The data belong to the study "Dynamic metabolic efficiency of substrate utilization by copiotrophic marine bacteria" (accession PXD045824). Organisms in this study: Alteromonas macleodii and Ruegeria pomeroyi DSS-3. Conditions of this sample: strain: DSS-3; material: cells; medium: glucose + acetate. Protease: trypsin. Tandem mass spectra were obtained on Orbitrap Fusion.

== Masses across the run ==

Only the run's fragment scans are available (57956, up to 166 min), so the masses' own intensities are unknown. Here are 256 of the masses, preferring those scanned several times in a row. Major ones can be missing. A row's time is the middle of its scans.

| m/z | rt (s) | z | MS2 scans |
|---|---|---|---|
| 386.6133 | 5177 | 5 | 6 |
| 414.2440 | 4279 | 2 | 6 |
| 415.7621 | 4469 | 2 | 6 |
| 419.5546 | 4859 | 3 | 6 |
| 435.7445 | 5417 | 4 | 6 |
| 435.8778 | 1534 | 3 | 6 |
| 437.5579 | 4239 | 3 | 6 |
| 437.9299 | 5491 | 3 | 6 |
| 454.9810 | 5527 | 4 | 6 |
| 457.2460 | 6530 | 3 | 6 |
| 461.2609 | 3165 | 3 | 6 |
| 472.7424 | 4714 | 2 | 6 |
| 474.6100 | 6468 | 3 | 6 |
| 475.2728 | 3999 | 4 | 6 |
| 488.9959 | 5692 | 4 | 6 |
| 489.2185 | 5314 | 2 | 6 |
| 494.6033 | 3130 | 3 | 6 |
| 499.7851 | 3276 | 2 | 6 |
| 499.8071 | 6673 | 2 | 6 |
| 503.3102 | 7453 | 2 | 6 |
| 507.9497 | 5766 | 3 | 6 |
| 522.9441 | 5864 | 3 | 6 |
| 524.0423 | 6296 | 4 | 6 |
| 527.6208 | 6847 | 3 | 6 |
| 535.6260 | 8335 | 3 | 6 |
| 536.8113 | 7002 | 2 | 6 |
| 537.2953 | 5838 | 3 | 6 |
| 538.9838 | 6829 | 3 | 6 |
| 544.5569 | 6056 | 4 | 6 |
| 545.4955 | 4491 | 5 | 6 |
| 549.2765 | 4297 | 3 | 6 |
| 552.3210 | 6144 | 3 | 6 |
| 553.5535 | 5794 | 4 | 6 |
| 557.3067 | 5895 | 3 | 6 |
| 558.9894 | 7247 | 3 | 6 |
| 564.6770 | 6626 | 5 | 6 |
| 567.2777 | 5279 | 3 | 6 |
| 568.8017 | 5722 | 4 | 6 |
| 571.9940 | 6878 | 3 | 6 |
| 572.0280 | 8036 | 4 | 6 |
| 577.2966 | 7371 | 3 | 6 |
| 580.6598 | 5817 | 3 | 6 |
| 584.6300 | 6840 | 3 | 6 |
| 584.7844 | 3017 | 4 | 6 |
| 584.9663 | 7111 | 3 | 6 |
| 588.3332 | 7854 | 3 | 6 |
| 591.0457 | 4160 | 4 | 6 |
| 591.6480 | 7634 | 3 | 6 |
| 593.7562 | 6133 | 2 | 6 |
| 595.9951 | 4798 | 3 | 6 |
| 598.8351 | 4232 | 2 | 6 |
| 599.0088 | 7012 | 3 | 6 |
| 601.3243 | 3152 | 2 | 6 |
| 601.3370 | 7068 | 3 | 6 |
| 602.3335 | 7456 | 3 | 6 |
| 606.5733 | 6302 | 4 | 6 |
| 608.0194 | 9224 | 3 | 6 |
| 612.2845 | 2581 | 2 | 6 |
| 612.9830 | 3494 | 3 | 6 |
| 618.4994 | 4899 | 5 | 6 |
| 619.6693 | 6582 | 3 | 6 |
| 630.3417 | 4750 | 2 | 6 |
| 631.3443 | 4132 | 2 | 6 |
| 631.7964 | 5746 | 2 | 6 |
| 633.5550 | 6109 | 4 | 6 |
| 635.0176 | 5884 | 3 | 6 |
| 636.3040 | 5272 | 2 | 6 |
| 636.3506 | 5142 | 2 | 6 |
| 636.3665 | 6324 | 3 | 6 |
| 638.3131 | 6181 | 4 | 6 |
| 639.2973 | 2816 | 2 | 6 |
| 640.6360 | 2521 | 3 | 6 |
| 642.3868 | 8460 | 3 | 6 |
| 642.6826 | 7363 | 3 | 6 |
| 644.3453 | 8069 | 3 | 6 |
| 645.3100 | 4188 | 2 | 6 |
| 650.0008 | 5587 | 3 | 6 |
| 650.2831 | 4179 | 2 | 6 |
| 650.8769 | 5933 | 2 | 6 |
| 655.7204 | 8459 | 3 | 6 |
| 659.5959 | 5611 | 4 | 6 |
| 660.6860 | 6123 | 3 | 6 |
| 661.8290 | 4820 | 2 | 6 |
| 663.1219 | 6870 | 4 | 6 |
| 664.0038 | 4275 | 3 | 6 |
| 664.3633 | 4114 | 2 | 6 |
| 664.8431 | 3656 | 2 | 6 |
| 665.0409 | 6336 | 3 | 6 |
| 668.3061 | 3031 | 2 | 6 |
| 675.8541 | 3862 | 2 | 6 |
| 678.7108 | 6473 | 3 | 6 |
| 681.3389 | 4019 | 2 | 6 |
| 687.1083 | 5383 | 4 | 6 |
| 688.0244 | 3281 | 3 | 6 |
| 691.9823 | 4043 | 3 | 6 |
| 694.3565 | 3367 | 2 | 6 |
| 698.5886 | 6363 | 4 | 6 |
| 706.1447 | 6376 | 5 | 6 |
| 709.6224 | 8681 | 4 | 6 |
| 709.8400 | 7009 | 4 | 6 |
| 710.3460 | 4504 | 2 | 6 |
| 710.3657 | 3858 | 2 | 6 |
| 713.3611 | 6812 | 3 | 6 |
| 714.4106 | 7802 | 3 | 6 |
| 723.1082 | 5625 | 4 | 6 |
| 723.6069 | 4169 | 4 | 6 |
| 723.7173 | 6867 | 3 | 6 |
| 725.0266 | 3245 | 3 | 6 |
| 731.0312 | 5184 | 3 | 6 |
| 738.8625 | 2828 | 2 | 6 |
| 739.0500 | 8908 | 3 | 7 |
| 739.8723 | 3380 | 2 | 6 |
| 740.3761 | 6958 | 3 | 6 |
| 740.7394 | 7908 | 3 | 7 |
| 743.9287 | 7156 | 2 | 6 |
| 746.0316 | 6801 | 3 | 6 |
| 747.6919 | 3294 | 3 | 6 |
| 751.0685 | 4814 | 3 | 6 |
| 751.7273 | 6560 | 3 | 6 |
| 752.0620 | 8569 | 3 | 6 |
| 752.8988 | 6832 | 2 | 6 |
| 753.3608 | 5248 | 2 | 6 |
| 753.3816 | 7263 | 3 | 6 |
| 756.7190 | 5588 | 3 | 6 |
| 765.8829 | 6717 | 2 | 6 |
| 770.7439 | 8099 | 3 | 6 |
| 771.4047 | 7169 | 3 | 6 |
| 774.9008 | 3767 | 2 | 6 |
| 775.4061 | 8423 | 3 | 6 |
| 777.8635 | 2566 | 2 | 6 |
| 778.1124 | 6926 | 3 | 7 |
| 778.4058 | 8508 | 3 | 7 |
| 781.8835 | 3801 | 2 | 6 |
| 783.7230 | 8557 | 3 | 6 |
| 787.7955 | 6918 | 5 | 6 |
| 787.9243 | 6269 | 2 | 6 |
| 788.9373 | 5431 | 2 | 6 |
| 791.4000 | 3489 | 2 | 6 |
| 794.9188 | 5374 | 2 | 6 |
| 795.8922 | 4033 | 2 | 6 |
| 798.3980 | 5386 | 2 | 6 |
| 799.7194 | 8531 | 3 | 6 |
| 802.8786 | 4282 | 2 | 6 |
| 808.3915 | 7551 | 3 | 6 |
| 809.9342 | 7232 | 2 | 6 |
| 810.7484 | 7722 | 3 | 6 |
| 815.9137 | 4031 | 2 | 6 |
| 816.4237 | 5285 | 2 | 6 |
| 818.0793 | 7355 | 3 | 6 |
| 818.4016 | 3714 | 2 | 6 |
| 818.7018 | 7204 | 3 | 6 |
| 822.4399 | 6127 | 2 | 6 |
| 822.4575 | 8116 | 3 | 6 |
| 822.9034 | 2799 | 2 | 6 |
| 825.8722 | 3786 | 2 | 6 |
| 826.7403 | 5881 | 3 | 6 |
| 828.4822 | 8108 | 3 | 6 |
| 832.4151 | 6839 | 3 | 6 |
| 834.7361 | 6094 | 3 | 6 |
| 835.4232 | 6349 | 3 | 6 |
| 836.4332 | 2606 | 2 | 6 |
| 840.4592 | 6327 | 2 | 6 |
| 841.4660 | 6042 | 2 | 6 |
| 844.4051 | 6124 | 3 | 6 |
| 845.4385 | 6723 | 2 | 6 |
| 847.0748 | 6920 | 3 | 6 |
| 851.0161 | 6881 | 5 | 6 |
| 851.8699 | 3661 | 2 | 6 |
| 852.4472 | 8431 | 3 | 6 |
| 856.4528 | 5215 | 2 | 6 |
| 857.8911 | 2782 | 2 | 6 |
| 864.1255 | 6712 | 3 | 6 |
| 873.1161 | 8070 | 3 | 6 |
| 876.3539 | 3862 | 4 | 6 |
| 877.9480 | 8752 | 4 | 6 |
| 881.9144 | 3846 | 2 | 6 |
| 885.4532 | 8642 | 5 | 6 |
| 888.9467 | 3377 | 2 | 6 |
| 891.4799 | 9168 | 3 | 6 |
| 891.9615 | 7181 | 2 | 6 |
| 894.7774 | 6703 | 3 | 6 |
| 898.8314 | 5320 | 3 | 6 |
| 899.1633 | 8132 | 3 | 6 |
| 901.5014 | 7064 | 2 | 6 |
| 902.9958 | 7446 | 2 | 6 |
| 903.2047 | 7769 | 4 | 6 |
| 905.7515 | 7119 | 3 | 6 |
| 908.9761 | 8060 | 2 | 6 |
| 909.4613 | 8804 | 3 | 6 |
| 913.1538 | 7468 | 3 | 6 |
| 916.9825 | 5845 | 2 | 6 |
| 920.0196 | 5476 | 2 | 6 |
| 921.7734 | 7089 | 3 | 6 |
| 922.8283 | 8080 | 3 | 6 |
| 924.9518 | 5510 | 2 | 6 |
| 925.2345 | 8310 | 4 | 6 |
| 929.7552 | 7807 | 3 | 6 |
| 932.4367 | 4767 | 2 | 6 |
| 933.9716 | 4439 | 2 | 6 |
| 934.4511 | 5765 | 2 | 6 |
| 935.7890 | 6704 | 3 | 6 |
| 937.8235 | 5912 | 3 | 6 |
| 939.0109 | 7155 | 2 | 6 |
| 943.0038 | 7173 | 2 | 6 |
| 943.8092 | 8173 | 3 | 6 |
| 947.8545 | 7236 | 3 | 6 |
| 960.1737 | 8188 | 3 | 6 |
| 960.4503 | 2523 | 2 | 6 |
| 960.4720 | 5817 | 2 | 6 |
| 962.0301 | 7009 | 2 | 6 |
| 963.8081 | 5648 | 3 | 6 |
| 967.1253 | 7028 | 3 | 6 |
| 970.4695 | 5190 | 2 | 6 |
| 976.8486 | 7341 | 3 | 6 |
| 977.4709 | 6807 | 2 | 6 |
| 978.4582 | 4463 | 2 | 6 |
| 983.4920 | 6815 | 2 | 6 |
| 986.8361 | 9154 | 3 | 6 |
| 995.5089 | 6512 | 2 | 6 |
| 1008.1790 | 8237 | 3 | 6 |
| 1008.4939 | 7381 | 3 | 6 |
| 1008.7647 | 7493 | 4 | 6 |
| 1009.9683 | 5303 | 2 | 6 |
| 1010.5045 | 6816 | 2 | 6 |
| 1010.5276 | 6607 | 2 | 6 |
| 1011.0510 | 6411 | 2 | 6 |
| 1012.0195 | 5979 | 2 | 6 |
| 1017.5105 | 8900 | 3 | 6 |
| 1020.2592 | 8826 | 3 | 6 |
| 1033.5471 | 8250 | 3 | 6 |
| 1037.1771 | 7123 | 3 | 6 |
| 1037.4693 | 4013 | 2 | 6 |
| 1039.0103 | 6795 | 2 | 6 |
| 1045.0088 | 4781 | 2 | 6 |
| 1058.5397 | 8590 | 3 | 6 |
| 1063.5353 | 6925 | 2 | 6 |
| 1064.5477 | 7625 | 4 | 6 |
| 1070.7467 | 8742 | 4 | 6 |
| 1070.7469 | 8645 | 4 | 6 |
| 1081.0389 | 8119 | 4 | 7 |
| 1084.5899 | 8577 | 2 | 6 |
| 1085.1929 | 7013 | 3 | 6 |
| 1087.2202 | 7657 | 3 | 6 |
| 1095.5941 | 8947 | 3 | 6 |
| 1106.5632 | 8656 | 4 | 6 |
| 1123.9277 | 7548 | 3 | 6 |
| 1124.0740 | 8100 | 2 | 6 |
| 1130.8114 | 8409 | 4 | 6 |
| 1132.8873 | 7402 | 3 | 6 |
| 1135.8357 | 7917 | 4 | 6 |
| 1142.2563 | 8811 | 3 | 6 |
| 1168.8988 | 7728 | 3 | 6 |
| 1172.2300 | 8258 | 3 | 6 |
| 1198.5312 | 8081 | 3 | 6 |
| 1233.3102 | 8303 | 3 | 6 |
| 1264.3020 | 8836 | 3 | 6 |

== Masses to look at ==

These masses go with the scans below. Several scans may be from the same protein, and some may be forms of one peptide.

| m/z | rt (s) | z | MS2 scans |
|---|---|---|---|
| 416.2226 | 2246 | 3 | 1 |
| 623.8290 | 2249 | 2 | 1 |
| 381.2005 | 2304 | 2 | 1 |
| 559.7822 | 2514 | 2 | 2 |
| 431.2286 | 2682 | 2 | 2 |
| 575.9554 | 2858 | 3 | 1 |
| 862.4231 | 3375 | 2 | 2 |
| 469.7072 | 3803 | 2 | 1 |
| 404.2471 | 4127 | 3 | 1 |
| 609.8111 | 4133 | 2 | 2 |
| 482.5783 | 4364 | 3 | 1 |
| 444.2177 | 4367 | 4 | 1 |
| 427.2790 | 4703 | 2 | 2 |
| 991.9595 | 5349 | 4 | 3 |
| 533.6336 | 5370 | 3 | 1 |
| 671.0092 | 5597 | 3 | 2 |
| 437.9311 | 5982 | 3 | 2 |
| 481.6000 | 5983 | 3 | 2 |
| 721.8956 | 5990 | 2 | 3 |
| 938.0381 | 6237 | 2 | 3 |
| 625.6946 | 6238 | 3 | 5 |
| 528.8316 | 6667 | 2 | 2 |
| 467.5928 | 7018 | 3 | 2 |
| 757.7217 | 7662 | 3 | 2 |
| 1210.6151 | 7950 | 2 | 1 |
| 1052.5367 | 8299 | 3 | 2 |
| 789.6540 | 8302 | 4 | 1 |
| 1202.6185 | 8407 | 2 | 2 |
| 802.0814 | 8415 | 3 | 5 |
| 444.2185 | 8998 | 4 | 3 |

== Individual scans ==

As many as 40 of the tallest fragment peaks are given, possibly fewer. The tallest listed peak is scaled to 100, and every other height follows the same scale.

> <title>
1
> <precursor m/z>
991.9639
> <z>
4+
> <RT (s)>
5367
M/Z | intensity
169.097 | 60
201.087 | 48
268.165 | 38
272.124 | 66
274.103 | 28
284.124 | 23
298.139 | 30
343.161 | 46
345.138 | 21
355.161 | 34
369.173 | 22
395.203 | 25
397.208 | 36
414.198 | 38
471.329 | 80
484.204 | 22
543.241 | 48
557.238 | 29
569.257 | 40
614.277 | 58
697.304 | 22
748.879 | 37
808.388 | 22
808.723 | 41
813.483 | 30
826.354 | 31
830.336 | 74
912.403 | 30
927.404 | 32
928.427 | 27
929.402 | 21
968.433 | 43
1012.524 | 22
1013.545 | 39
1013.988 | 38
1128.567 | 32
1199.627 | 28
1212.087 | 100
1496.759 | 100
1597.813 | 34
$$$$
Call: not identified

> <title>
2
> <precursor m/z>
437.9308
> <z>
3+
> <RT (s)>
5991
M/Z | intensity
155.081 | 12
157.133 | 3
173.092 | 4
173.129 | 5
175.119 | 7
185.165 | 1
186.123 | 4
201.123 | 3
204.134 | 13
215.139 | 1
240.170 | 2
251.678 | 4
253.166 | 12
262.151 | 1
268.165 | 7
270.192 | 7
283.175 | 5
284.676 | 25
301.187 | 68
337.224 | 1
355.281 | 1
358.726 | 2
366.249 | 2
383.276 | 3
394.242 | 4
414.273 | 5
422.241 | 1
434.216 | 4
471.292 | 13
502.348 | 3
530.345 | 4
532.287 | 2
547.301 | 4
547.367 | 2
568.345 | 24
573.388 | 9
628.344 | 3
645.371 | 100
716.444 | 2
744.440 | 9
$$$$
Call: LRIFDVPGLPGK
Estimated confidence: confident
From: Sulfotransferase family protein (SPO2648, Q5LQ48)
Annotation: b5 (645.371), y3 (301.187), y6(2+) (284.676), y6 (568.345), y2 (204.134), y5 (471.292), b2-NH3 (253.166), int PG (155.081), b6 (744.440), int PGL (268.165), b2 (270.192), y3-H2O (283.175), y4 (414.273), y2-H2O (186.123), b4 (530.345), a4 (502.348), b3 (383.276), b5-NH3 (628.344), b3-NH3 (366.249), int RIFD (532.287), a6 (716.444), int PGLPG (422.241), a3 (355.281)

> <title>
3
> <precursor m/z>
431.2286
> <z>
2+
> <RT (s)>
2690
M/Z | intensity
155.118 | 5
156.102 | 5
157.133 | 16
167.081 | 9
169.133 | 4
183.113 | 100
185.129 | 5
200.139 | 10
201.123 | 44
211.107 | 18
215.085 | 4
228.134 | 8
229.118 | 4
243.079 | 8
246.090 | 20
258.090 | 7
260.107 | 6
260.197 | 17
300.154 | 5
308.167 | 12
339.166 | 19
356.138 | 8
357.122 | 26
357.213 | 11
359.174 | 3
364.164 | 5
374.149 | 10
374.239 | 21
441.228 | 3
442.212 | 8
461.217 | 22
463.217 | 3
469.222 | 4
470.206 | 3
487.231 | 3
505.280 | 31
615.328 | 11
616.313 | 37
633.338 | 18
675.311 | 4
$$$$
Call: EVQMNIK
Estimated confidence: confident
From: Small ribosomal subunit protein uS13 (rpsM, Q5LW34)
Annotation: a2 (201.123), y5-NH3 (616.313), y4 (505.280), y3 (374.239), b3-H2O (339.166), y5 (633.338), b2-H2O (211.107), y2 (260.197), y3-NH3 (357.213), int QMN (374.149), b2 (229.118), int VQM (359.174), b4-H2O (470.206), int QMNI (487.231)

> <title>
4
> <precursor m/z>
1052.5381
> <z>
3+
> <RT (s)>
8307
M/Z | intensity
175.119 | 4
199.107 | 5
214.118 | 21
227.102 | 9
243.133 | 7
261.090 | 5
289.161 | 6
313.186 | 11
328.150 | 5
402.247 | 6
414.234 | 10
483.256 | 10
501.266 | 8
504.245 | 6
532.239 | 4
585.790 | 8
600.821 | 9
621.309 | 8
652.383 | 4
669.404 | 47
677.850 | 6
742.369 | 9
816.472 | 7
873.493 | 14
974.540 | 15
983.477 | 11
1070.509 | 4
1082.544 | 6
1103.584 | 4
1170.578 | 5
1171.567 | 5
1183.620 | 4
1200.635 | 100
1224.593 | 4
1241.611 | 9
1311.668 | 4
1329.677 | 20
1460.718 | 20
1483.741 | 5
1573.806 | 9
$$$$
Call: VNVTSPNGTTQAALEVLMEPETGFPGLLNR
Estimated confidence: confident
From: Pyrroline-5-carboxylate reductase (proC, A0A850LI18)
Annotation: y11 (1200.635), y6 (669.404), b2 (214.118), y12 (1329.677), y13 (1460.718), y9 (974.540), y8 (873.493), b3 (313.186), b4 (414.234), b5-H2O (483.256), y11(2+) (600.821), b13 (1241.611), int EP (227.102), y14 (1573.806), b5 (501.266), int LE (243.133), y7 (816.472), y2 (289.161), y3 (402.247), int PET (328.150), b15 (1483.741), int ME (261.090), b12 (1170.578), int EP-CO (199.107), y10 (1103.584), y12-H2O (1311.668), y6-NH3 (652.383), b13-NH3 (1224.593), y1 (175.119), int PETGF (532.239)

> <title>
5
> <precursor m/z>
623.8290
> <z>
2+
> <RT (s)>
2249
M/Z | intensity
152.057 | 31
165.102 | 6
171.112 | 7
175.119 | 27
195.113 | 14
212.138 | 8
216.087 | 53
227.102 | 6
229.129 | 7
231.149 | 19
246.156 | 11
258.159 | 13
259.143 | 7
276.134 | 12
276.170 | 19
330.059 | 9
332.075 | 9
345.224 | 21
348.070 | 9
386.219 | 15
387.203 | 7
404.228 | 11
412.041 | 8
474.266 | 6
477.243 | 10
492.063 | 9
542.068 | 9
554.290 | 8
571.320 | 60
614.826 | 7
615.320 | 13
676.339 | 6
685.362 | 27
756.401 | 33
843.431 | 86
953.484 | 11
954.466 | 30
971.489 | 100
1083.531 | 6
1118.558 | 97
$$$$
Call: KFQSANPEVAR
Estimated confidence: confident
From: Sulfotransferase family protein (SPO2648, Q5LQ48)
Annotation: y9 (971.489), y10 (1118.558), y8 (843.431), y5 (571.320), y7 (756.401), y9-NH3 (954.466), y1 (175.119), y6 (685.362), y3 (345.224), b2 (276.170), b3-H2O (386.219), parent-NH3(2+) (615.320), b2-H2O (258.159), int FQ (276.134), y2 (246.156), y9-H2O (953.484), b3 (404.228), y9-H2O(2+) (477.243), y5-NH3 (554.290), b2-NH3 (259.143), int VA (171.112), y2-NH3 (229.129), parent-H2O(2+) (614.826), b7(2+) (387.203), int PE (227.102), b6 (676.339), y4 (474.266)

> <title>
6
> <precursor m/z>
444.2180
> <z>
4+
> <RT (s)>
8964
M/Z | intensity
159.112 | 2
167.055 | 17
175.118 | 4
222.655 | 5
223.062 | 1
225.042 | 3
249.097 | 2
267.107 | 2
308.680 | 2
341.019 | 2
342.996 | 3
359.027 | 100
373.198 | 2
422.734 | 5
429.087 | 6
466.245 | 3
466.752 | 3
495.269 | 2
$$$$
Call: EHIDANYSVEGDLRR
Estimated confidence: confident
From: Small ribosomal subunit protein uS13 (rpsM, Q5LW34)
Annotation: y7(2+) (422.734), y3(2+) (222.655), y1 (175.118), y8(2+) (466.245), y6(2+) (373.198), b2-H2O (249.097), b2 (267.107), y5(2+) (308.680)

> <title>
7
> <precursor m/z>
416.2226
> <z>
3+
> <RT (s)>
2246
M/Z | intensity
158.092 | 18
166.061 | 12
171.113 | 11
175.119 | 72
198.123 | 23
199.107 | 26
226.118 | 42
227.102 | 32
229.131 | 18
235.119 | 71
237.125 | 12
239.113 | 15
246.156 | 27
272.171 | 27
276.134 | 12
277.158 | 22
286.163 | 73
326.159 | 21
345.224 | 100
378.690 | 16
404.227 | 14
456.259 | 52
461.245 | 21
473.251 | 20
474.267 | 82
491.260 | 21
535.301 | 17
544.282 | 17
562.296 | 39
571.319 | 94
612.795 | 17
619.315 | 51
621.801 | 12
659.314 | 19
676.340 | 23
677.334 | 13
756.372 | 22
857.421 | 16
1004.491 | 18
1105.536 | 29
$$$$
The same neutral mass as scan 5, in a different charge state and at about the same time. The peaks in common include that scan's b3, b6, y1, y2, y3, y4 and y5.
Call: KFQSANPEVAR
Estimated confidence: confident
From: Sulfotransferase family protein (SPO2648, Q5LQ48)
Annotation: y3 (345.224), y5 (571.319), y4 (474.267), y5(2+) (286.163), y1 (175.119), y4-H2O (456.259), b5 (562.296), int PE (227.102), y2 (246.156), int PE-CO (199.107), b6 (676.340), b7-NH3 (756.372), y5-H2O(2+) (277.158), b4 (491.260), b4-H2O (473.251), b6-NH3 (659.314), y1-NH3 (158.092), y2-NH3 (229.131), b5-H2O (544.282), b7-NH3(2+) (378.690), b3 (404.227), b4-H2O(2+) (237.125), int FQ (276.134), int VA (171.113)
Looks chimeric with: VPQPHTFTHGTSAQR, 4+, precursor 416.71. Ions: y4 (461.245), y6 (619.315), y8 (857.421), y9 (1004.491), y10 (1105.536)

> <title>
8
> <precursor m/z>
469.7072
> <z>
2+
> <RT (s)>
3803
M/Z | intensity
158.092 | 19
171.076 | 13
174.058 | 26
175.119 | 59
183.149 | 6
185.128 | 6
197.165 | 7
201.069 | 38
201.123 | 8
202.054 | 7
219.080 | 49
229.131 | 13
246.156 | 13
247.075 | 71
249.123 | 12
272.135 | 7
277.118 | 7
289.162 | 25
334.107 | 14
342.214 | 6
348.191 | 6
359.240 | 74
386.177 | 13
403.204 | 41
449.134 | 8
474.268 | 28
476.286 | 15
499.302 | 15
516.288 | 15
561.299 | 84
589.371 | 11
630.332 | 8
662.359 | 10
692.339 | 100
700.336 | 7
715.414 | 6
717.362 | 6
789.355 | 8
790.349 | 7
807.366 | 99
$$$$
Call: MDMSDIAR
Estimated confidence: confident
From: Pyrroline-5-carboxylate reductase (proC, A0A850LI18)
Annotation: y6 (692.339), y7 (807.366), y5 (561.299), y3 (359.240), b2 (247.075), y1 (175.119), a2 (219.080), y4 (474.268), y1-NH3 (158.092), int DMS (334.107), y2 (246.156), y2-NH3 (229.131), int DMSD (449.134), y7-H2O (789.355), int IA (185.128), y3-NH3 (342.214)

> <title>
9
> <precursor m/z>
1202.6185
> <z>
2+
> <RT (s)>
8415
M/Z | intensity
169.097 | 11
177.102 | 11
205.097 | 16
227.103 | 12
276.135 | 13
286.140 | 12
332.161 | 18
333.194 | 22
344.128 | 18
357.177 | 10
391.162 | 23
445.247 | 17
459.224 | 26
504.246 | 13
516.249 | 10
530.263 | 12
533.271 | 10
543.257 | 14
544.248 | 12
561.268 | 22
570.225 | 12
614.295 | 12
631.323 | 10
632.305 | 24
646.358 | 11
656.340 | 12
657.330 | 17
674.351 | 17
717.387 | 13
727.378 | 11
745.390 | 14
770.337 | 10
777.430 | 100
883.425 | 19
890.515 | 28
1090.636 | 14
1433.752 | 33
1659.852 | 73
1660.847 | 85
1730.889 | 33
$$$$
Call: GFADLGIAPEPMDTVLPAYLWK
Estimated confidence: confident
From: NADH ubiquinone oxidoreductase, putative (SPO3772, Q5LLZ2)
Annotation: y6 (777.430), y14 iso1 (1660.847), y14 (1659.852), y12 (1433.752), y15 (1730.889), y7 (890.515), b4 (391.162), b6 (561.268), y2 (333.194), int PMD (344.128), int PAY (332.161), int PMDTVL (657.330), int LPAY (445.247), b7 (674.351), b2 (205.097), b8 (745.390), y9 (1090.636), b6-H2O (543.257), b5 (504.246), b3 (276.135), int DLG (286.140), b7-H2O (656.340), int PE (227.103), int PMDTV (544.248), int PEPMD (570.225), a2 (177.102), b8-H2O (727.378), a7 (646.358), int AP (169.097), int PAYLW (631.323), a6 (533.271), int ADLG (357.177)

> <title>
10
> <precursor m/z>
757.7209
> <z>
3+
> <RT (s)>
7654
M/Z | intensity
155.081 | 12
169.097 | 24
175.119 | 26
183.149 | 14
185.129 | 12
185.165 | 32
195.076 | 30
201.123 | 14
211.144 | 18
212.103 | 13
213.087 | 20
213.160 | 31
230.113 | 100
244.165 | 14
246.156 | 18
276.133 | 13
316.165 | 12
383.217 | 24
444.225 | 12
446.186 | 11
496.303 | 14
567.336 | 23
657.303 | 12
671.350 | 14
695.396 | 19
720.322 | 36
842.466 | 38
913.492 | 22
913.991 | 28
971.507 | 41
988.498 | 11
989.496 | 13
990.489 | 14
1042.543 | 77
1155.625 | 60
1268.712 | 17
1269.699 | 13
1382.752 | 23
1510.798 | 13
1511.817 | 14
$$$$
Call: TQTDPAFQNLLAEFQALHAR
Estimated confidence: confident
From: Dimethylsulfoniopropionate lyase DddQ (dddQ, Q5LT18)
Annotation: b2 (230.113), y9 (1042.543), y10 (1155.625), y8 (971.507), y7 (842.466), y16(2+) iso1 (913.991), y1 (175.119), y3 (383.217), int PA (169.097), y12 (1382.752), y5 (567.336), y16(2+) (913.492), b2-NH3 (213.087), y6 (695.396), y2 (246.156), y11 (1268.712), y4 (496.303), int PAFQNL (671.350), y13 (1510.798), b2-H2O (212.103), int FQ (276.133), int PAFQ (444.225), int LA (185.129), int PAF (316.165), b4 (446.186)

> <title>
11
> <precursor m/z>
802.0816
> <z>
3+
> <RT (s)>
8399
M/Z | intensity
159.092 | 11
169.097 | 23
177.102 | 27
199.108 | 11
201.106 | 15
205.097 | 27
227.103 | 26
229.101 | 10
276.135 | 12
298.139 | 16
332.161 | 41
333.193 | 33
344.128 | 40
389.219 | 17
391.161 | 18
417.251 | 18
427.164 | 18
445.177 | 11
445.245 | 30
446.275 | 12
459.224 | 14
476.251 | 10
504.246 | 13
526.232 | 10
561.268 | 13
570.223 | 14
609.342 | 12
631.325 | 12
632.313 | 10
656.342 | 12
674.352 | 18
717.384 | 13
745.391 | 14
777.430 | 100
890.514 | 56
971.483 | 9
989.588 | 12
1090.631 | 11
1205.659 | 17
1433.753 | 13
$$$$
The same neutral mass as scan 9, in a different charge state and at about the same time. Recurring here: scan 9's b6, b7, b8, y2, y6, y7, y9 and y12.
Call: GFADLGIAPEPMDTVLPAYLWK
Estimated confidence: confident
From: NADH ubiquinone oxidoreductase, putative (SPO3772, Q5LLZ2)
Annotation: y6 (777.430), y7 (890.514), int PAY (332.161), int PMD (344.128), y2 (333.193), int LPAY (445.245), a2 (177.102), b2 (205.097), int PE (227.103), int AP (169.097), b7 (674.352), b4 (391.161), y6(2+) (389.219), y10 (1205.659), int APE (298.139), int PM-CO (201.106), b8 (745.391), int PEPMD (570.223), b6 (561.268), b5 (504.246), y12(2+) (717.384), y12 (1433.753), y3 (446.275), y4 (609.342), int PAYLW (631.325), b3 (276.135), b7-H2O (656.342), y8 (989.588), int PMDT (445.177), Imm-W (159.092), int PE-CO (199.108), y9 (1090.631), int PM (229.101), a5 (476.251), b10 (971.483)

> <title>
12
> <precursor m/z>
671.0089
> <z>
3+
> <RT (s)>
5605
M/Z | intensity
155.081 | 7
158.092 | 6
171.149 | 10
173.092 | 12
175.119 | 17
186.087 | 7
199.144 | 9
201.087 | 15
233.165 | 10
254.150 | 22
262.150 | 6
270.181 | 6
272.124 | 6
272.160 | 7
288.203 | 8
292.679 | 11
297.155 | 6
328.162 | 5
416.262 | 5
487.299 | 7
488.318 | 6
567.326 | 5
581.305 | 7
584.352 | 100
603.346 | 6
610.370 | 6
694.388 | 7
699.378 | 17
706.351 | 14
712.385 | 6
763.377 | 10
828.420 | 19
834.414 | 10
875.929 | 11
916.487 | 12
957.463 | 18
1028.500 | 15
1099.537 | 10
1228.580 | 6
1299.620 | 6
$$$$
Call: ATVAGAGALAEAAEEDPAQLR
Estimated confidence: confident
From: Pyrroline-5-carboxylate reductase (proC, A0A850LI18)
Annotation: y5 (584.352), b3-H2O (254.150), y7 (828.420), y8 (957.463), y6 (699.378), y1 (175.119), y9 (1028.500), int AE (201.087), b2 (173.092), y5(2+) (292.679), y10 (1099.537), y2 (288.203), b2-H2O (155.081), b3 (272.160), b8-H2O (581.305), int GAG (186.087), y4 (487.299), b9-H2O (694.388), y11 (1228.580), int PAQ (297.155), y1-NH3 (158.092), y12 (1299.620), int AEA (272.124), y3 (416.262), y5-NH3 (567.326)

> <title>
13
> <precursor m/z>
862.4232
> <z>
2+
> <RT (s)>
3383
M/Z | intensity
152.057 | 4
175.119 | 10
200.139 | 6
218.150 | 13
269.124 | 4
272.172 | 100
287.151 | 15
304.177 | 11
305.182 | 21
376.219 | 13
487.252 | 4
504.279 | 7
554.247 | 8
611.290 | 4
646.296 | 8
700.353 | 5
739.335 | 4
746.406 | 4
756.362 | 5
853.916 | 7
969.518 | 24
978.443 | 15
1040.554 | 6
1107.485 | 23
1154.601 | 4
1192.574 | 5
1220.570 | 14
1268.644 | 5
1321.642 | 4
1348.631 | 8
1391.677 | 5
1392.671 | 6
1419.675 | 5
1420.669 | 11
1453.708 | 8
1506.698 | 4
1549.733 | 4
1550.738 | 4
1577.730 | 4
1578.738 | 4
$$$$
Call: FRPNGQYDEIQASAK
Estimated confidence: confident
From: NADH ubiquinone oxidoreductase, putative (SPO3772, Q5LLZ2)
Annotation: b9 (1107.485), y3 (305.182), b8 (978.443), b2-NH3 (287.151), b10 (1220.570), y4 (376.219), y2 (218.150), y13 (1420.669), b2 (304.177), b11 (1348.631), b9(2+) (554.247), parent-NH3(2+) (853.916), y5 (504.279), a12 iso1 (1392.671), a12 (1391.677), b12 (1419.675), a10 (1192.574), b6 (700.353), y7 (746.406), b14 iso1 (1578.738), a14 iso1 (1550.738), int PNG (269.124), b14 (1577.730), y5-NH3 (487.252), b13 (1506.698), a14 (1549.733)
Looks chimeric with: AKEQNNAPLIVC[Carbamidomethyl]DPR, 2+, precursor 862.93. Ions: y1 (175.119), b2 (200.139), y2 (272.172), y5 (646.296), b7 (756.362), y8 (969.518), y9 (1040.554), y10 (1154.601), y11 (1268.644), b13 (1453.708)

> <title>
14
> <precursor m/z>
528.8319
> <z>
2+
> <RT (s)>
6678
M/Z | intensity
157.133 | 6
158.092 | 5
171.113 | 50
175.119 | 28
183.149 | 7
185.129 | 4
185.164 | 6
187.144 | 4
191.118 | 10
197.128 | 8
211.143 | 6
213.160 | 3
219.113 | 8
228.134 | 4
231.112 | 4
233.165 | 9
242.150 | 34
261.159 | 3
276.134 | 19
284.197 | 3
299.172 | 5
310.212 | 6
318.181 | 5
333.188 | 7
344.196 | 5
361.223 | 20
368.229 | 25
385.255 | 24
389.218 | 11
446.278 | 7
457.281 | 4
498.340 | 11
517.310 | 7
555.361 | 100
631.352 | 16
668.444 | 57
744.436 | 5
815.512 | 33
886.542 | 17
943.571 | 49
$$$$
Call: IGAFLGLPIR
Estimated confidence: confident
From: Sulfotransferase family protein (SPO2648, Q5LQ48)
Annotation: y5 (555.361), y6 (668.444), b2 (171.113), y9 (943.571), b3 (242.150), y7 (815.512), y1 (175.119), y3-NH3 (368.229), y3 (385.255), a4 (361.223), int GAF (276.134), y8 (886.542), y4 (498.340), b4 (389.218), int AF-CO (191.118), int FL-CO (233.165), int AF (219.113), int LP-CO (183.149), int LP (211.143), y1-NH3 (158.092), int FLG (318.181), int LGL (284.197), int FL (261.159)

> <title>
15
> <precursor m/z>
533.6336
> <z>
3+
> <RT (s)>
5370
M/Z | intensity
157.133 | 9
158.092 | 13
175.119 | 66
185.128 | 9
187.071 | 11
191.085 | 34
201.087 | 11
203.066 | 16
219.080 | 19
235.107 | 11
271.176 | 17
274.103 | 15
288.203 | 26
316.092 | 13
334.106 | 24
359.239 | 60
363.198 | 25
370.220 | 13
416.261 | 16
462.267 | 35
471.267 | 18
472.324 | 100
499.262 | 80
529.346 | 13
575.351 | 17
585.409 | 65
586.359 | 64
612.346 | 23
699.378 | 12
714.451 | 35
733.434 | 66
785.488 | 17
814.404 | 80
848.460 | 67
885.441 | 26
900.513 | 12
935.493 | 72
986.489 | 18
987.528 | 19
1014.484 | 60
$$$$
Call: RVNELSDAEILAIR
Estimated confidence: confident
From: Small ribosomal subunit protein uS13 (rpsM, Q5LW34)
Annotation: y4 (472.324), b4 (499.262), b7 (814.404), y1 (175.119), y5 (585.409), y3 (359.239), b9 (1014.484), y6 (714.451), b8 (885.441), y2 (288.203), b5 (612.346), a4 (471.267), a9 (986.489), y2-NH3 (271.176), y7 (785.488), int SD (203.066), int SDA (274.103), y1-NH3 (158.092), b3 (370.220), y8 (900.513), b6 (699.378), int AE (201.087), int DA (187.071), int LA-CO (157.133), int LA (185.128)
Looks chimeric with: MSDFGLQLR, 2+, precursor 533.77. Ions: b2 (219.080), b3 (334.106), y3 (416.261), y4 (529.346), y6 (733.434), y7 (848.460), y8 (935.493)

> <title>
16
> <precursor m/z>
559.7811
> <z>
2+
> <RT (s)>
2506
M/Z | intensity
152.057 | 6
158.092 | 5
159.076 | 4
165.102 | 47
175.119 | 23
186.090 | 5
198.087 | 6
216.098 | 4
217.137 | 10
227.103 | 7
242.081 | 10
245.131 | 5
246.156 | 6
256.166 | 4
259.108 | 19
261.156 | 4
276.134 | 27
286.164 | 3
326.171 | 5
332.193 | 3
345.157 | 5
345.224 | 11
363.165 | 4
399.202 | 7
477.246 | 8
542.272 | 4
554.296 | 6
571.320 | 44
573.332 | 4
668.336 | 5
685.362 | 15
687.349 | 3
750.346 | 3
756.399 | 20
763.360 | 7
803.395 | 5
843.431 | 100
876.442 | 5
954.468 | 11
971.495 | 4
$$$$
Against scan 5, this peptide measures about 128.10 Da lighter. The peaks in common include scan 5's y1, y2, y3, y5, y6, y7, y8 and y9. Shifted by that mass: scan 5's b3 to 276.134 (b2 here).
Call: FQSANPEVAR
Estimated confidence: confident
From: Sulfotransferase family protein (SPO2648, Q5LQ48)
Annotation: y8 (843.431), y5 (571.320), b2 (276.134), y1 (175.119), y7 (756.399), b2-NH3 (259.108), y6 (685.362), y9-NH3 (954.468), y3 (345.224), y9-H2O(2+) (477.246), int PE (227.103), y2 (246.156), int QS-H2O (198.087), y5-NH3 (554.296), b3-H2O (345.157), int PEV (326.171), y6-NH3 (668.336), y1-NH3 (158.092), int SA (159.076), b3 (363.165), int QS (216.098), y9 (971.495), y5(2+) (286.164)

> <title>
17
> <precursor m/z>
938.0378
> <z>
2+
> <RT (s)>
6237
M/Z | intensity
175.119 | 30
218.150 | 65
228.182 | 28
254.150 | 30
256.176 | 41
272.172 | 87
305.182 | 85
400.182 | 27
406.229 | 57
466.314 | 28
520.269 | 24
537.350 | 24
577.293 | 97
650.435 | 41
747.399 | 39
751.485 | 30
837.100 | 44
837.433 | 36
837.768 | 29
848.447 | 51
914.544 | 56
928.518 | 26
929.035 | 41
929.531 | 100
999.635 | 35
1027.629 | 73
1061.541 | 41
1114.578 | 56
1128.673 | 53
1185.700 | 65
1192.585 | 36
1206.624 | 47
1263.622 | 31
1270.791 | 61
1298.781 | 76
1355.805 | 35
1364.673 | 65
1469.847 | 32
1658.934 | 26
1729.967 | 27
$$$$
Call: RVPIALTYITGIGNTSAK
Estimated confidence: confident
From: Small ribosomal subunit protein uS13 (rpsM, Q5LW34)
Annotation: parent-NH3(2+) (929.531), y6 (577.293), y3 (305.182), b12 (1298.781), b9 (1027.629), b11 (1185.700), y2 (218.150), a12 (1270.791), y4 (406.229), b8 (914.544), b10 (1128.673), y9 (848.447), b2 (256.176), b6 (650.435), parent-H2O(2+) (929.035), y8 (747.399), a9 (999.635), b13 (1355.805), b14 (1469.847), b7 (751.485), b4 (466.314), a2 (228.182), b5 (537.350), y5 (520.269)
Looks chimeric with: VADNITAMSDGNLTVDLK, 2+, precursor 938.97. Ions: b4 (400.182), y10 (1061.541), y11 (1192.585), y12 (1263.622), y13 (1364.673)

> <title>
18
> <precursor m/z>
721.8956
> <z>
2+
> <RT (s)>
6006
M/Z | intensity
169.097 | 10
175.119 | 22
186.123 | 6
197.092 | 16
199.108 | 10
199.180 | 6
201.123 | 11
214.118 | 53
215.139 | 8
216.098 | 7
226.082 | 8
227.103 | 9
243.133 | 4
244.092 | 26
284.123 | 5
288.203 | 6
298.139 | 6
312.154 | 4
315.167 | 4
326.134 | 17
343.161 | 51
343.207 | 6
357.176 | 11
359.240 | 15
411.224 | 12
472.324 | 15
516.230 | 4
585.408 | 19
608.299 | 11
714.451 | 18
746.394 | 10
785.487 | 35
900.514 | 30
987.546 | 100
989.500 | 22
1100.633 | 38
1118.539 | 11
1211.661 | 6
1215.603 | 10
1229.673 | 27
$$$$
Against scan 15, the neutral mass is about 156.10 Da lighter. Recurring here: scan 15's y1, y2, y3, y4, y5, y6, y7 and y8. Moved by the same mass: scan 15's b3 to 214.118 (b2 here), b4 to 343.161 (b3 here).
Call: VNELSDAEILAIR
Estimated confidence: confident
From: Small ribosomal subunit protein uS13 (rpsM, Q5LW34)
Annotation: y9 (987.546), b2 (214.118), b3 (343.161), y10 (1100.633), y7 (785.487), y8 (900.514), y11 (1229.673), int NE (244.092), y1 (175.119), y5 (585.408), y6 (714.451), b3-NH3 (326.134), b2-NH3 (197.092), y3 (359.240), y4 (472.324), int NEL (357.176), int LS (201.123), int EL-CO (215.139), int NE-H2O (226.082), int NE-CO (216.098), y2 (288.203), a2 (186.123), y11-H2O (1211.661), a3 (315.167), int EL (243.133)

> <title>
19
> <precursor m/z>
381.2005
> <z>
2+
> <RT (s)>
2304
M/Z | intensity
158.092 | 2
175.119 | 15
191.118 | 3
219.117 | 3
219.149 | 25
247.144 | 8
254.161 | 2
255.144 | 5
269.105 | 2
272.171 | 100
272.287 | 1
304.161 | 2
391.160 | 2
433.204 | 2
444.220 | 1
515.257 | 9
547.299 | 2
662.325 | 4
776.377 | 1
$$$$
Call: VFAGDPR
Estimated confidence: confident
From: Sulfotransferase family protein (SPO2648, Q5LQ48)
Annotation: y2 (272.171), a2 (219.149), y1 (175.119), y5 (515.257), b2 (247.144), y2-NH3 (255.144), y6 (662.325), y2-H2O (254.161), y1-NH3 (158.092), int FAGD (391.160), y4 (444.220)

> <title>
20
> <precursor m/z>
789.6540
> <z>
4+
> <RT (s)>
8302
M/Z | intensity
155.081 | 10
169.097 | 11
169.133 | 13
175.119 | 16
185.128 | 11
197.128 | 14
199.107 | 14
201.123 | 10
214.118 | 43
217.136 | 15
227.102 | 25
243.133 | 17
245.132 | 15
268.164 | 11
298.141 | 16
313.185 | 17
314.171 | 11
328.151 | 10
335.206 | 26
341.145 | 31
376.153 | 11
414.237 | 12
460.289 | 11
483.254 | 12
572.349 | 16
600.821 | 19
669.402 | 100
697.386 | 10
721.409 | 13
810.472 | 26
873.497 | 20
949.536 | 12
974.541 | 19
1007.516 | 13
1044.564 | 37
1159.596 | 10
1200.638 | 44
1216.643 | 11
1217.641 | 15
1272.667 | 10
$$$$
Same neutral mass as scan 4, at another charge and at about the same time. Recurring here: that scan's b3, b4, y1, y6, y8, y9, y11 and y11(2+).
Call: VNVTSPNGTTQAALEVLMEPETGFPGLLNR
Estimated confidence: probable
From: Pyrroline-5-carboxylate reductase (proC, A0A850LI18)
Annotation: y6 (669.402), y11 (1200.638), b2 (214.118), y6(2+) (335.206), int EP (227.102), y8 (873.497), y11(2+) (600.821), y9 (974.541), b3 (313.185), int LE (243.133), y1 (175.119), y5 (572.349), int LM-CO (217.136), int LM (245.132), int EP-CO (199.107), b4 (414.237), b5-H2O (483.254), int PGL (268.164), int ALE (314.171), int AL (185.128), int PG (155.081), int VT (201.123), int PET (328.151)

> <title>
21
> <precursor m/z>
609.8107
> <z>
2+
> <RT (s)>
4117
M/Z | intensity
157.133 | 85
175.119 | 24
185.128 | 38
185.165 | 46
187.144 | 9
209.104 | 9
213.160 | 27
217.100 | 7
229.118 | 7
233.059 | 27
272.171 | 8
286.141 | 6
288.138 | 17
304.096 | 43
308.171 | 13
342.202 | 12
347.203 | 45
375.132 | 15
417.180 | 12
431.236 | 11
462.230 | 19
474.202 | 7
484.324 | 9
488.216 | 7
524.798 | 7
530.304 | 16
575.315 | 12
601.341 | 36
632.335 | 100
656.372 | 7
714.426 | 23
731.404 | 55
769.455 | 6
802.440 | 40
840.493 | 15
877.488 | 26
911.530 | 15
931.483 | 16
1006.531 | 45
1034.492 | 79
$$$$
Call: AICEAVGIDATR
Estimated confidence: confident
From: Small ribosomal subunit protein uS13 (rpsM, Q5LW34)
Annotation: y6 (632.335), a2 (157.133), y10 (1034.492), y7 (731.404), y3 (347.203), int CEA (304.096), y8 (802.440), b2 (185.128), int CE (233.059), y1 (175.119), y4 (462.230), b3 (288.138), y9 (931.483), b4 (417.180), y5 (575.315), b5 (488.216), int ID (229.118), int IC (217.100), int GID (286.141)

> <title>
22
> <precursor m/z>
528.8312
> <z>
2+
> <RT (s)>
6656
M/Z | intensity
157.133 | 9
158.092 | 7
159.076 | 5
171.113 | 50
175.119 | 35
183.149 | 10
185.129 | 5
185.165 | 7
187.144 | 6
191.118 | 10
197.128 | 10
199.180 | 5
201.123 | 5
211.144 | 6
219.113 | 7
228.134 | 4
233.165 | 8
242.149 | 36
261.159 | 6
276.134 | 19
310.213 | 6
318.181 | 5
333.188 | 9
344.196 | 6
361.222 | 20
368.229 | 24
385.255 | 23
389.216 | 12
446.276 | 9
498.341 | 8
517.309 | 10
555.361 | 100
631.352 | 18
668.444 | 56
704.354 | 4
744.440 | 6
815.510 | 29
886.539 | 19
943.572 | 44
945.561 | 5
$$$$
Same precursor as scan 14 and at about the same time. Shared peaks include scan 14's b4, y1, y3, y4, y5, y6, y7 and y9.
Call: IGAFLGLPIR
Estimated confidence: confident
From: Sulfotransferase family protein (SPO2648, Q5LQ48)
Annotation: y5 (555.361), y6 (668.444), b2 (171.113), y9 (943.572), b3 (242.149), y1 (175.119), y7 (815.510), y3-NH3 (368.229), y3 (385.255), a4 (361.222), int GAF (276.134), b4 (389.216), int LP-CO (183.149), int AF-CO (191.118), y4 (498.341), int FL-CO (233.165), int AF (219.113), y1-NH3 (158.092), int LP (211.144), int FL (261.159), int FLG (318.181)

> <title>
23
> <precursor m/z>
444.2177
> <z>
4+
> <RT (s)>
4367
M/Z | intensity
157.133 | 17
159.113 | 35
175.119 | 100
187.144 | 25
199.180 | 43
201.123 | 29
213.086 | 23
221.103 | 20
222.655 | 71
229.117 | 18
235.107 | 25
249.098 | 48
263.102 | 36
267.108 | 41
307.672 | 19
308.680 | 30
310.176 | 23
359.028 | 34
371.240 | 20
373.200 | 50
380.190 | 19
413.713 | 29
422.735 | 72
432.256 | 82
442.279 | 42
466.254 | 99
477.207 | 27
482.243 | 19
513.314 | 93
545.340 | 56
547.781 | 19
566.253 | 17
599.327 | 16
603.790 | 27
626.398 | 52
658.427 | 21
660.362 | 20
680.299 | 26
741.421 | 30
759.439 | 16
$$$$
Same precursor as scan 6, but 77 min earlier. Recurring here: that scan's b2, y1, y3(2+), y5(2+), y6(2+), y7(2+) and y8(2+).
Call: EHIDANYSVEGDLRR
Estimated confidence: confident
From: Small ribosomal subunit protein uS13 (rpsM, Q5LW34)
Annotation: y1 (175.119), y8(2+) (466.254), y7(2+) (422.735), y3(2+) (222.655), y6(2+) (373.200), b2-H2O (249.098), b2 (267.108), y5(2+) (308.680), int ID-CO (201.123), b4-H2O (477.207), b6 (680.299), y9(2+) (547.781), b3 (380.190), int ID (229.117), b5 (566.253), y5-NH3 (599.327)

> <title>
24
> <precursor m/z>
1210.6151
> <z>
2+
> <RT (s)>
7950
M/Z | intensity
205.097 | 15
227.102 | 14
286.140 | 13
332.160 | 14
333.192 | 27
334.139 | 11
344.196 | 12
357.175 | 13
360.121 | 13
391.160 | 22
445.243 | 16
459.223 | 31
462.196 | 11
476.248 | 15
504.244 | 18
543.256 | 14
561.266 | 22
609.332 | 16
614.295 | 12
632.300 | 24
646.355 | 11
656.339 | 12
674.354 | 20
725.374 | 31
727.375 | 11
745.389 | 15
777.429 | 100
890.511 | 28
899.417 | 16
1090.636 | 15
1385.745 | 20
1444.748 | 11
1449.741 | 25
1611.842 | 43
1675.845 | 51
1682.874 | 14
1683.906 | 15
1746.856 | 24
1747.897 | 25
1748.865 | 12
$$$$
Against scan 11, the neutral mass is about 15.99 Da heavier. The peaks in common include scan 11's b6, b7, b8, y2, y4, y6, y7 and y9. Shifted by that mass, divided by the ion's charge: scan 11's y12 to 1449.741, y12(2+) to 725.374.
Call: GFADLGIAPEPM[Oxidation]DTVLPAYLWK
Estimated confidence: confident
From: NADH ubiquinone oxidoreductase, putative (SPO3772, Q5LLZ2)
Annotation: y6 (777.429), y14 (1675.845), y14-CH4SO (1611.842), y12(2+) (725.374), y7 (890.511), y2 (333.192), b18-CH4SO (1747.897), y12 (1449.741), b6 (561.266), b4 (391.160), b7 (674.354), y12-CH4SO (1385.745), b5 (504.244), y4 (609.332), int LPAY (445.243), a5 (476.248), y9 (1090.636), b2 (205.097), b8 (745.389), b6-H2O (543.256), int PAY (332.160), y15-CH4SO (1682.874), int PE (227.102), int PM[Oxidation]D (360.121), int ADLG (357.175), int DLG (286.140), b7-H2O (656.339), int FAD (334.139), a7 (646.355), b8-H2O (727.375)

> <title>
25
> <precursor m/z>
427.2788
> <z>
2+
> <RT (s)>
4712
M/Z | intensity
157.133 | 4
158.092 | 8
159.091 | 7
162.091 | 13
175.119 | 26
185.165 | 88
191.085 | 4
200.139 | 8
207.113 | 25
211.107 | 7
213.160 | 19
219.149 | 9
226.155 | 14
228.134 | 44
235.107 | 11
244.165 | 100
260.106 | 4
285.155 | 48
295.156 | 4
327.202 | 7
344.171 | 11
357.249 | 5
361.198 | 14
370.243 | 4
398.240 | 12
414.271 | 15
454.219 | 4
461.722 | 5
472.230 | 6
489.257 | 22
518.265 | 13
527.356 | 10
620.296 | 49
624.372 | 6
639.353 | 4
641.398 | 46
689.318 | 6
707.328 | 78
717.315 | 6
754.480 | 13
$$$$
Call: VINLGLPK
Estimated confidence: confident
From: Sulfotransferase family protein (SPO2648, Q5LQ48)
Annotation: y2 (244.165), a2 (185.165), int NLG (285.155), y6 (641.398), b2 (213.160), y4 (414.271), y2-H2O (226.155), y7 (754.480), int INLG (398.240), y5 (527.356), b3 (327.202), y6-NH3 (624.372), y3 (357.249)

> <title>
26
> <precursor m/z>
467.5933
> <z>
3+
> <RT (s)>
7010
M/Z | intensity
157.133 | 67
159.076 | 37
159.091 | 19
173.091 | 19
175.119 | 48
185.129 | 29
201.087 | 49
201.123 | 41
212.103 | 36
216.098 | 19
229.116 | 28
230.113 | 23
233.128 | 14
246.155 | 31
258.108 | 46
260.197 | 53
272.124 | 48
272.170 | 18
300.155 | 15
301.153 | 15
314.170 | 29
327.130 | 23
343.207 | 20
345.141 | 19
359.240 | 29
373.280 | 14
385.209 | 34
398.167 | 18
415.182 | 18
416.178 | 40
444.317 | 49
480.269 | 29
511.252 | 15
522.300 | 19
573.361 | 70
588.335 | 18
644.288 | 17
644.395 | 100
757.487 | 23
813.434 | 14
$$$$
Call: ASAADLDLAEALLK
Estimated confidence: confident
From: Pyrroline-5-carboxylate reductase (proC, A0A850LI18)
Annotation: y6 (644.395), y5 (573.361), int LA-CO (157.133), y2 (260.197), y4 (444.317), int AE (201.087), int AEA (272.124), int AAD (258.108), int DL-CO (201.123), b5 (416.178), b2 (159.076), b3-H2O (212.103), int LAEA (385.209), int LAE (314.170), int LA (185.129), int DL (229.116), b3 (230.113), y7 (757.487), int SAAD (345.141), int AE-CO (173.091), int ADLD (415.182), b5-H2O (398.167), b7 (644.288), b6-H2O (511.252), int ADL (300.155), b4 (301.153), y3 (373.280)

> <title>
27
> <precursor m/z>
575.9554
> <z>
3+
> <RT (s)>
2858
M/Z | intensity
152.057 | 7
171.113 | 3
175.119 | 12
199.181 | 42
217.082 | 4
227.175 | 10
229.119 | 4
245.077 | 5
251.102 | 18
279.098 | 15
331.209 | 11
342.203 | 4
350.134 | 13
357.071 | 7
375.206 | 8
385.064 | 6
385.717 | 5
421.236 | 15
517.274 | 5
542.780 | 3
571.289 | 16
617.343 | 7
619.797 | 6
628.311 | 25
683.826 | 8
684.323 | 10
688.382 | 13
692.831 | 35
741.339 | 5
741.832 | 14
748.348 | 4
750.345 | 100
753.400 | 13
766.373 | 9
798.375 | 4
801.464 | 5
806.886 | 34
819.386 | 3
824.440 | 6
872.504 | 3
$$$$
Call: ILDENGNEAPRGEVGR
Estimated confidence: confident
From: Benzoate-coenzyme A ligase (badA-2, Q5LKI0)
Annotation: y14(2+) (750.345), a2 (199.181), y13(2+) (692.831), y15(2+) (806.886), y12(2+) (628.311), y11(2+) (571.289), y8(2+) (421.236), y14-NH3(2+) (741.832), y7-NH3 (753.400), y1 (175.119), y3 (331.209), y13-NH3(2+) (684.323), b2 (227.175), y13-H2O(2+) (683.826), y12-NH3(2+) (619.797), y8-NH3 (824.440), y5 (517.274), int DE (245.077), y7(2+) (385.717), y14-H2O(2+) (741.339), int LD (229.119), int DE-CO (217.082), y15-NH3(2+) (798.375), b3 (342.203), y10(2+) (542.780)
Looks chimeric with: DYALAGGKPMK, 2+, precursor 575.80. Ions: b2 (279.098), b3 (350.134), y3 (375.206), y6 (617.343), y7 (688.382), y8 (801.464), y9 (872.504)

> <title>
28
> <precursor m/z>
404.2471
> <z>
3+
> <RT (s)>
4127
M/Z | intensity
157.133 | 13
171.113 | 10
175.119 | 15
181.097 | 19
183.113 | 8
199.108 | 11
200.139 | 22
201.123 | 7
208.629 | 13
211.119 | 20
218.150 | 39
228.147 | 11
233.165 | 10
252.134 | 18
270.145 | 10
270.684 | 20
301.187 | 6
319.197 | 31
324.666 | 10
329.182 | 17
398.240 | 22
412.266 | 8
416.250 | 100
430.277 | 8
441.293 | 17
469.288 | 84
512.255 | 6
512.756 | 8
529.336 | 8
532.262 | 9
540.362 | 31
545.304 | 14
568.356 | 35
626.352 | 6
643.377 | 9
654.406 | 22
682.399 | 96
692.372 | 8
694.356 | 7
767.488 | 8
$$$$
Call: ARIAGVNIPTAK
Estimated confidence: confident
From: Small ribosomal subunit protein uS13 (rpsM, Q5LW34)
Annotation: y4 (416.250), b7 (682.399), b5 (469.288), y2 (218.150), b6 (568.356), a6 (540.362), y3 (319.197), a7 (654.406), y2-H2O (200.139), y4-H2O (398.240), b2-NH3 (211.119), int PT-H2O (181.097), int PTA-H2O (252.134), a5 (441.293), y4(2+) (208.629), b2 (228.147), int PT (199.108), int PT-CO (171.113), int PTA (270.145), y6 (643.377), y5 (529.336), b4 (412.266), y2-NH3 (201.123), y6-NH3 (626.352), y3-H2O (301.187)

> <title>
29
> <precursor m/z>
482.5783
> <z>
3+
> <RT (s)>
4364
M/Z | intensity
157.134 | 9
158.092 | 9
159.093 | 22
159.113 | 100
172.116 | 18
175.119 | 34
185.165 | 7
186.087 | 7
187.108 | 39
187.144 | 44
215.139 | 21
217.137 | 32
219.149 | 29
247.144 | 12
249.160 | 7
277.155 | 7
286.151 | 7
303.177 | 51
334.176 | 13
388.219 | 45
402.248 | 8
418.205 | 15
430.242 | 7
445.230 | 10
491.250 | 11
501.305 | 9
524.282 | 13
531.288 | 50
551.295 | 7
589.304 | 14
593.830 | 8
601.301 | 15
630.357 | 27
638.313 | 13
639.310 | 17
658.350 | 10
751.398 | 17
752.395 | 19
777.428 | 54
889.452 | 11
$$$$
Call: MLGPSAHIDTFTR
Estimated confidence: confident
From: Benzoate-coenzyme A ligase (badA-2, Q5LKI0)
Annotation: y1 (175.119), a2 (217.137), y6 (752.395), y5 (639.310), y11(2+) (601.301), y4 (524.282), y7 (889.452), y7(2+) (445.230), y1-NH3 (158.092)

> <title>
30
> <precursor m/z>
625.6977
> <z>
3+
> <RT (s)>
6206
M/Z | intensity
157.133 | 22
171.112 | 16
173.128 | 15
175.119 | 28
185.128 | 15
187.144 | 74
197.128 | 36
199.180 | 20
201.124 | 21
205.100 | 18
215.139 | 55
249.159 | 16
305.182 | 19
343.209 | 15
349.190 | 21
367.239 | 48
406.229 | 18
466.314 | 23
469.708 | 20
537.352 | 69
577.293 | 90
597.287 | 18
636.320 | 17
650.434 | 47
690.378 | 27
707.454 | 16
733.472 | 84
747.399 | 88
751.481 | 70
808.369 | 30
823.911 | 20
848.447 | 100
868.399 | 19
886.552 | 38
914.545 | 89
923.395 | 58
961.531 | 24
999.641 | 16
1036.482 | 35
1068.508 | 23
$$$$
The same neutral mass as scan 17, at another charge. Recurring here: scan 17's b6, b7, b8, y3, y4, y6, y8 and y9.
Call: RVPIALTYITGIGNTSAK
Estimated confidence: confident
From: Small ribosomal subunit protein uS13 (rpsM, Q5LW34)
Annotation: y9 (848.447), y6 (577.293), b8 (914.545), y8 (747.399), b7-H2O (733.472), int LT-CO (187.144), b7 (751.481), b5 (537.352), int LT (215.139), b7-H2O(2+) (367.239), b6 (650.434), a8 (886.552), int VP (197.128), y7 (690.378), y10 (961.531), b4 (466.314), int IA-CO (157.133), y2-NH3 (201.124), y3 (305.182), y4 (406.229), int GI (171.112), int IA (185.128)

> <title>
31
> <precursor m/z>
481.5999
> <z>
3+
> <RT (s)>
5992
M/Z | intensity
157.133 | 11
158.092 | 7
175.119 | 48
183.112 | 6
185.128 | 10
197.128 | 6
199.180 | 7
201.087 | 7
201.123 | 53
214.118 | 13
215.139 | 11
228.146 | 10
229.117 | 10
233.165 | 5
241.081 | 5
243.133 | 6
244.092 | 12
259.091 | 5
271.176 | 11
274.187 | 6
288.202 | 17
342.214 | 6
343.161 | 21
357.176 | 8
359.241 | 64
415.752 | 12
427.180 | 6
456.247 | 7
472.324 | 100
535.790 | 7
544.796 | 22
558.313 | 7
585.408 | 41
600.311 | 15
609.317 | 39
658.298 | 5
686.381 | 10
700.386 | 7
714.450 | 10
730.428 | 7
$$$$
The same neutral mass as scan 18, at another charge and at about the same time. Recurring here: scan 18's b2, b3, y1, y2, y3, y4, y5 and y6.
Call: VNELSDAEILAIR
Estimated confidence: confident
From: Small ribosomal subunit protein uS13 (rpsM, Q5LW34)
Annotation: y4 (472.324), y3 (359.241), int LS (201.123), y1 (175.119), y5 (585.408), b3 (343.161), y2 (288.202), b2 (214.118), int NE (244.092), int LA-CO (157.133), y2-NH3 (271.176), int EL-CO (215.139), y6 (714.450), int LA (185.128), int NEL (357.176), y1-NH3 (158.092), int AE (201.087), b4 (456.247), int LS-H2O (183.112), y3-NH3 (342.214), int EL (243.133), b6 (658.298)

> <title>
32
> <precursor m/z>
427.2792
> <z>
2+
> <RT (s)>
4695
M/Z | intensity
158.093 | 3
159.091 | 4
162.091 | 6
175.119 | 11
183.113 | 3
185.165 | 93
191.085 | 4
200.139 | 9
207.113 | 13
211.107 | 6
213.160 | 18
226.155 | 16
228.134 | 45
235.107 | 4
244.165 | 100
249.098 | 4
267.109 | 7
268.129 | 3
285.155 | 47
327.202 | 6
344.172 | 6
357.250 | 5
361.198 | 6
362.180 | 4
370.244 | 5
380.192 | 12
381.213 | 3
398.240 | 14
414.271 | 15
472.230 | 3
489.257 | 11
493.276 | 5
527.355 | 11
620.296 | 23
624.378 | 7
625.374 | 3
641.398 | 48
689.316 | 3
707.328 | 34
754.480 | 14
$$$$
Same precursor as scan 25 and at about the same time. The peaks in common include scan 25's b2, b3, y2, y3, y4, y5, y6 and y7.
Call: VINLGLPK
Estimated confidence: confident
From: Sulfotransferase family protein (SPO2648, Q5LQ48)
Annotation: y2 (244.165), a2 (185.165), y6 (641.398), int NLG (285.155), int IN (228.134), b2 (213.160), y2-H2O (226.155), y4 (414.271), y7 (754.480), int INLG (398.240), y5 (527.355), int IN-CO (200.139), b3 (327.202), y3 (357.250)

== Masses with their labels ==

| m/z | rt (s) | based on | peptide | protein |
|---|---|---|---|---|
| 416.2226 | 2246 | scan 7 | KFQSANPEVAR | Sulfotransferase family protein (Q5LQ48) |
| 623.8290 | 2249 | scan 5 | KFQSANPEVAR | Sulfotransferase family protein (Q5LQ48) |
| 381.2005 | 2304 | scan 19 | VFAGDPR | Sulfotransferase family protein (Q5LQ48) |
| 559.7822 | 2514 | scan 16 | FQSANPEVAR | Sulfotransferase family protein (Q5LQ48) |
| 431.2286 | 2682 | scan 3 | EVQMNIK | rpsM |
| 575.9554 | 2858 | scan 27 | ILDENGNEAPRGEVGR | badA-2 |
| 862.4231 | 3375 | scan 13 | FRPNGQYDEIQASAK | NADH ubiquinone oxidoreductase, putative (Q5LLZ2) |
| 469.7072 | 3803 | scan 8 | MDMSDIAR | proC |
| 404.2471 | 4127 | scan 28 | ARIAGVNIPTAK | rpsM |
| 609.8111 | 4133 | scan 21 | AICEAVGIDATR | rpsM |
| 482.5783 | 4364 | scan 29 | MLGPSAHIDTFTR | badA-2 |
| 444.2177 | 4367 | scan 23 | EHIDANYSVEGDLRR | rpsM |
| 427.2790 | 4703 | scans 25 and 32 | VINLGLPK | Sulfotransferase family protein (Q5LQ48) |
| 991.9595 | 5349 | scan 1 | not assigned | - |
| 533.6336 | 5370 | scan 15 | RVNELSDAEILAIR | rpsM |
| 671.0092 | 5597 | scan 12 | ATVAGAGALAEAAEEDPAQLR | proC |
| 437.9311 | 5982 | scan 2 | LRIFDVPGLPGK | Sulfotransferase family protein (Q5LQ48) |
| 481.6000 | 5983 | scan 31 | VNELSDAEILAIR | rpsM |
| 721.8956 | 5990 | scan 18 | VNELSDAEILAIR | rpsM |
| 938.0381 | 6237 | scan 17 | RVPIALTYITGIGNTSAK | rpsM |
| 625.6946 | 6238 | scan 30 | RVPIALTYITGIGNTSAK | rpsM |
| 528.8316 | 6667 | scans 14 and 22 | IGAFLGLPIR | Sulfotransferase family protein (Q5LQ48) |
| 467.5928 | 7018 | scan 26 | ASAADLDLAEALLK | proC |
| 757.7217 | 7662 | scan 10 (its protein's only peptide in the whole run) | TQTDPAFQNLLAEFQALHAR | dddQ (rests on one peptide) |
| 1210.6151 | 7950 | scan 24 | GFADLGIAPEPM[Oxidation]DTVLPAYLWK | NADH ubiquinone oxidoreductase, putative (Q5LLZ2) |
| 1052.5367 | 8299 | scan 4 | VNVTSPNGTTQAALEVLMEPETGFPGLLNR | proC |
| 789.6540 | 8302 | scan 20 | VNVTSPNGTTQAALEVLMEPETGFPGLLNR | proC |
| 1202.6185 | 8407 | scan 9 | GFADLGIAPEPMDTVLPAYLWK | NADH ubiquinone oxidoreductase, putative (Q5LLZ2) |
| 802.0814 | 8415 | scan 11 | GFADLGIAPEPMDTVLPAYLWK | NADH ubiquinone oxidoreductase, putative (Q5LLZ2) |
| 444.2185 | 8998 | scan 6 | EHIDANYSVEGDLRR | rpsM |

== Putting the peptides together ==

- Scans 2, 5, 7, 14, 16, 19, 22, 25 and 32: 6 peptides of Sulfotransferase family protein (SPO2648, Q5LQ48). These scans cover residues 7-14, 38-48, 133-144, 166-172 and 187-196 of its 229 residues.
- Scans 3, 6, 15, 17, 18, 21, 23, 28, 30 and 31: 7 peptides of Small ribosomal subunit protein uS13 (rpsM, Q5LW34). These scans cover residues 2-79 of its 122 residues.
- Scans 4, 8, 12, 20 and 26: 4 peptides of Pyrroline-5-carboxylate reductase (proC, A0A850LI18). These scans cover residues 1-8, 138-151 and 206-256 of its 271 residues.
- Scans 9, 11, 13 and 24: 2 peptides of NADH ubiquinone oxidoreductase, putative (SPO3772, Q5LLZ2). These scans cover residues 287-323 of its 327 residues.
- Scans 27 and 29: 2 peptides of Benzoate-coenzyme A ligase (badA-2, Q5LKI0). These scans cover residues 1-13 and 375-390 of its 540 residues.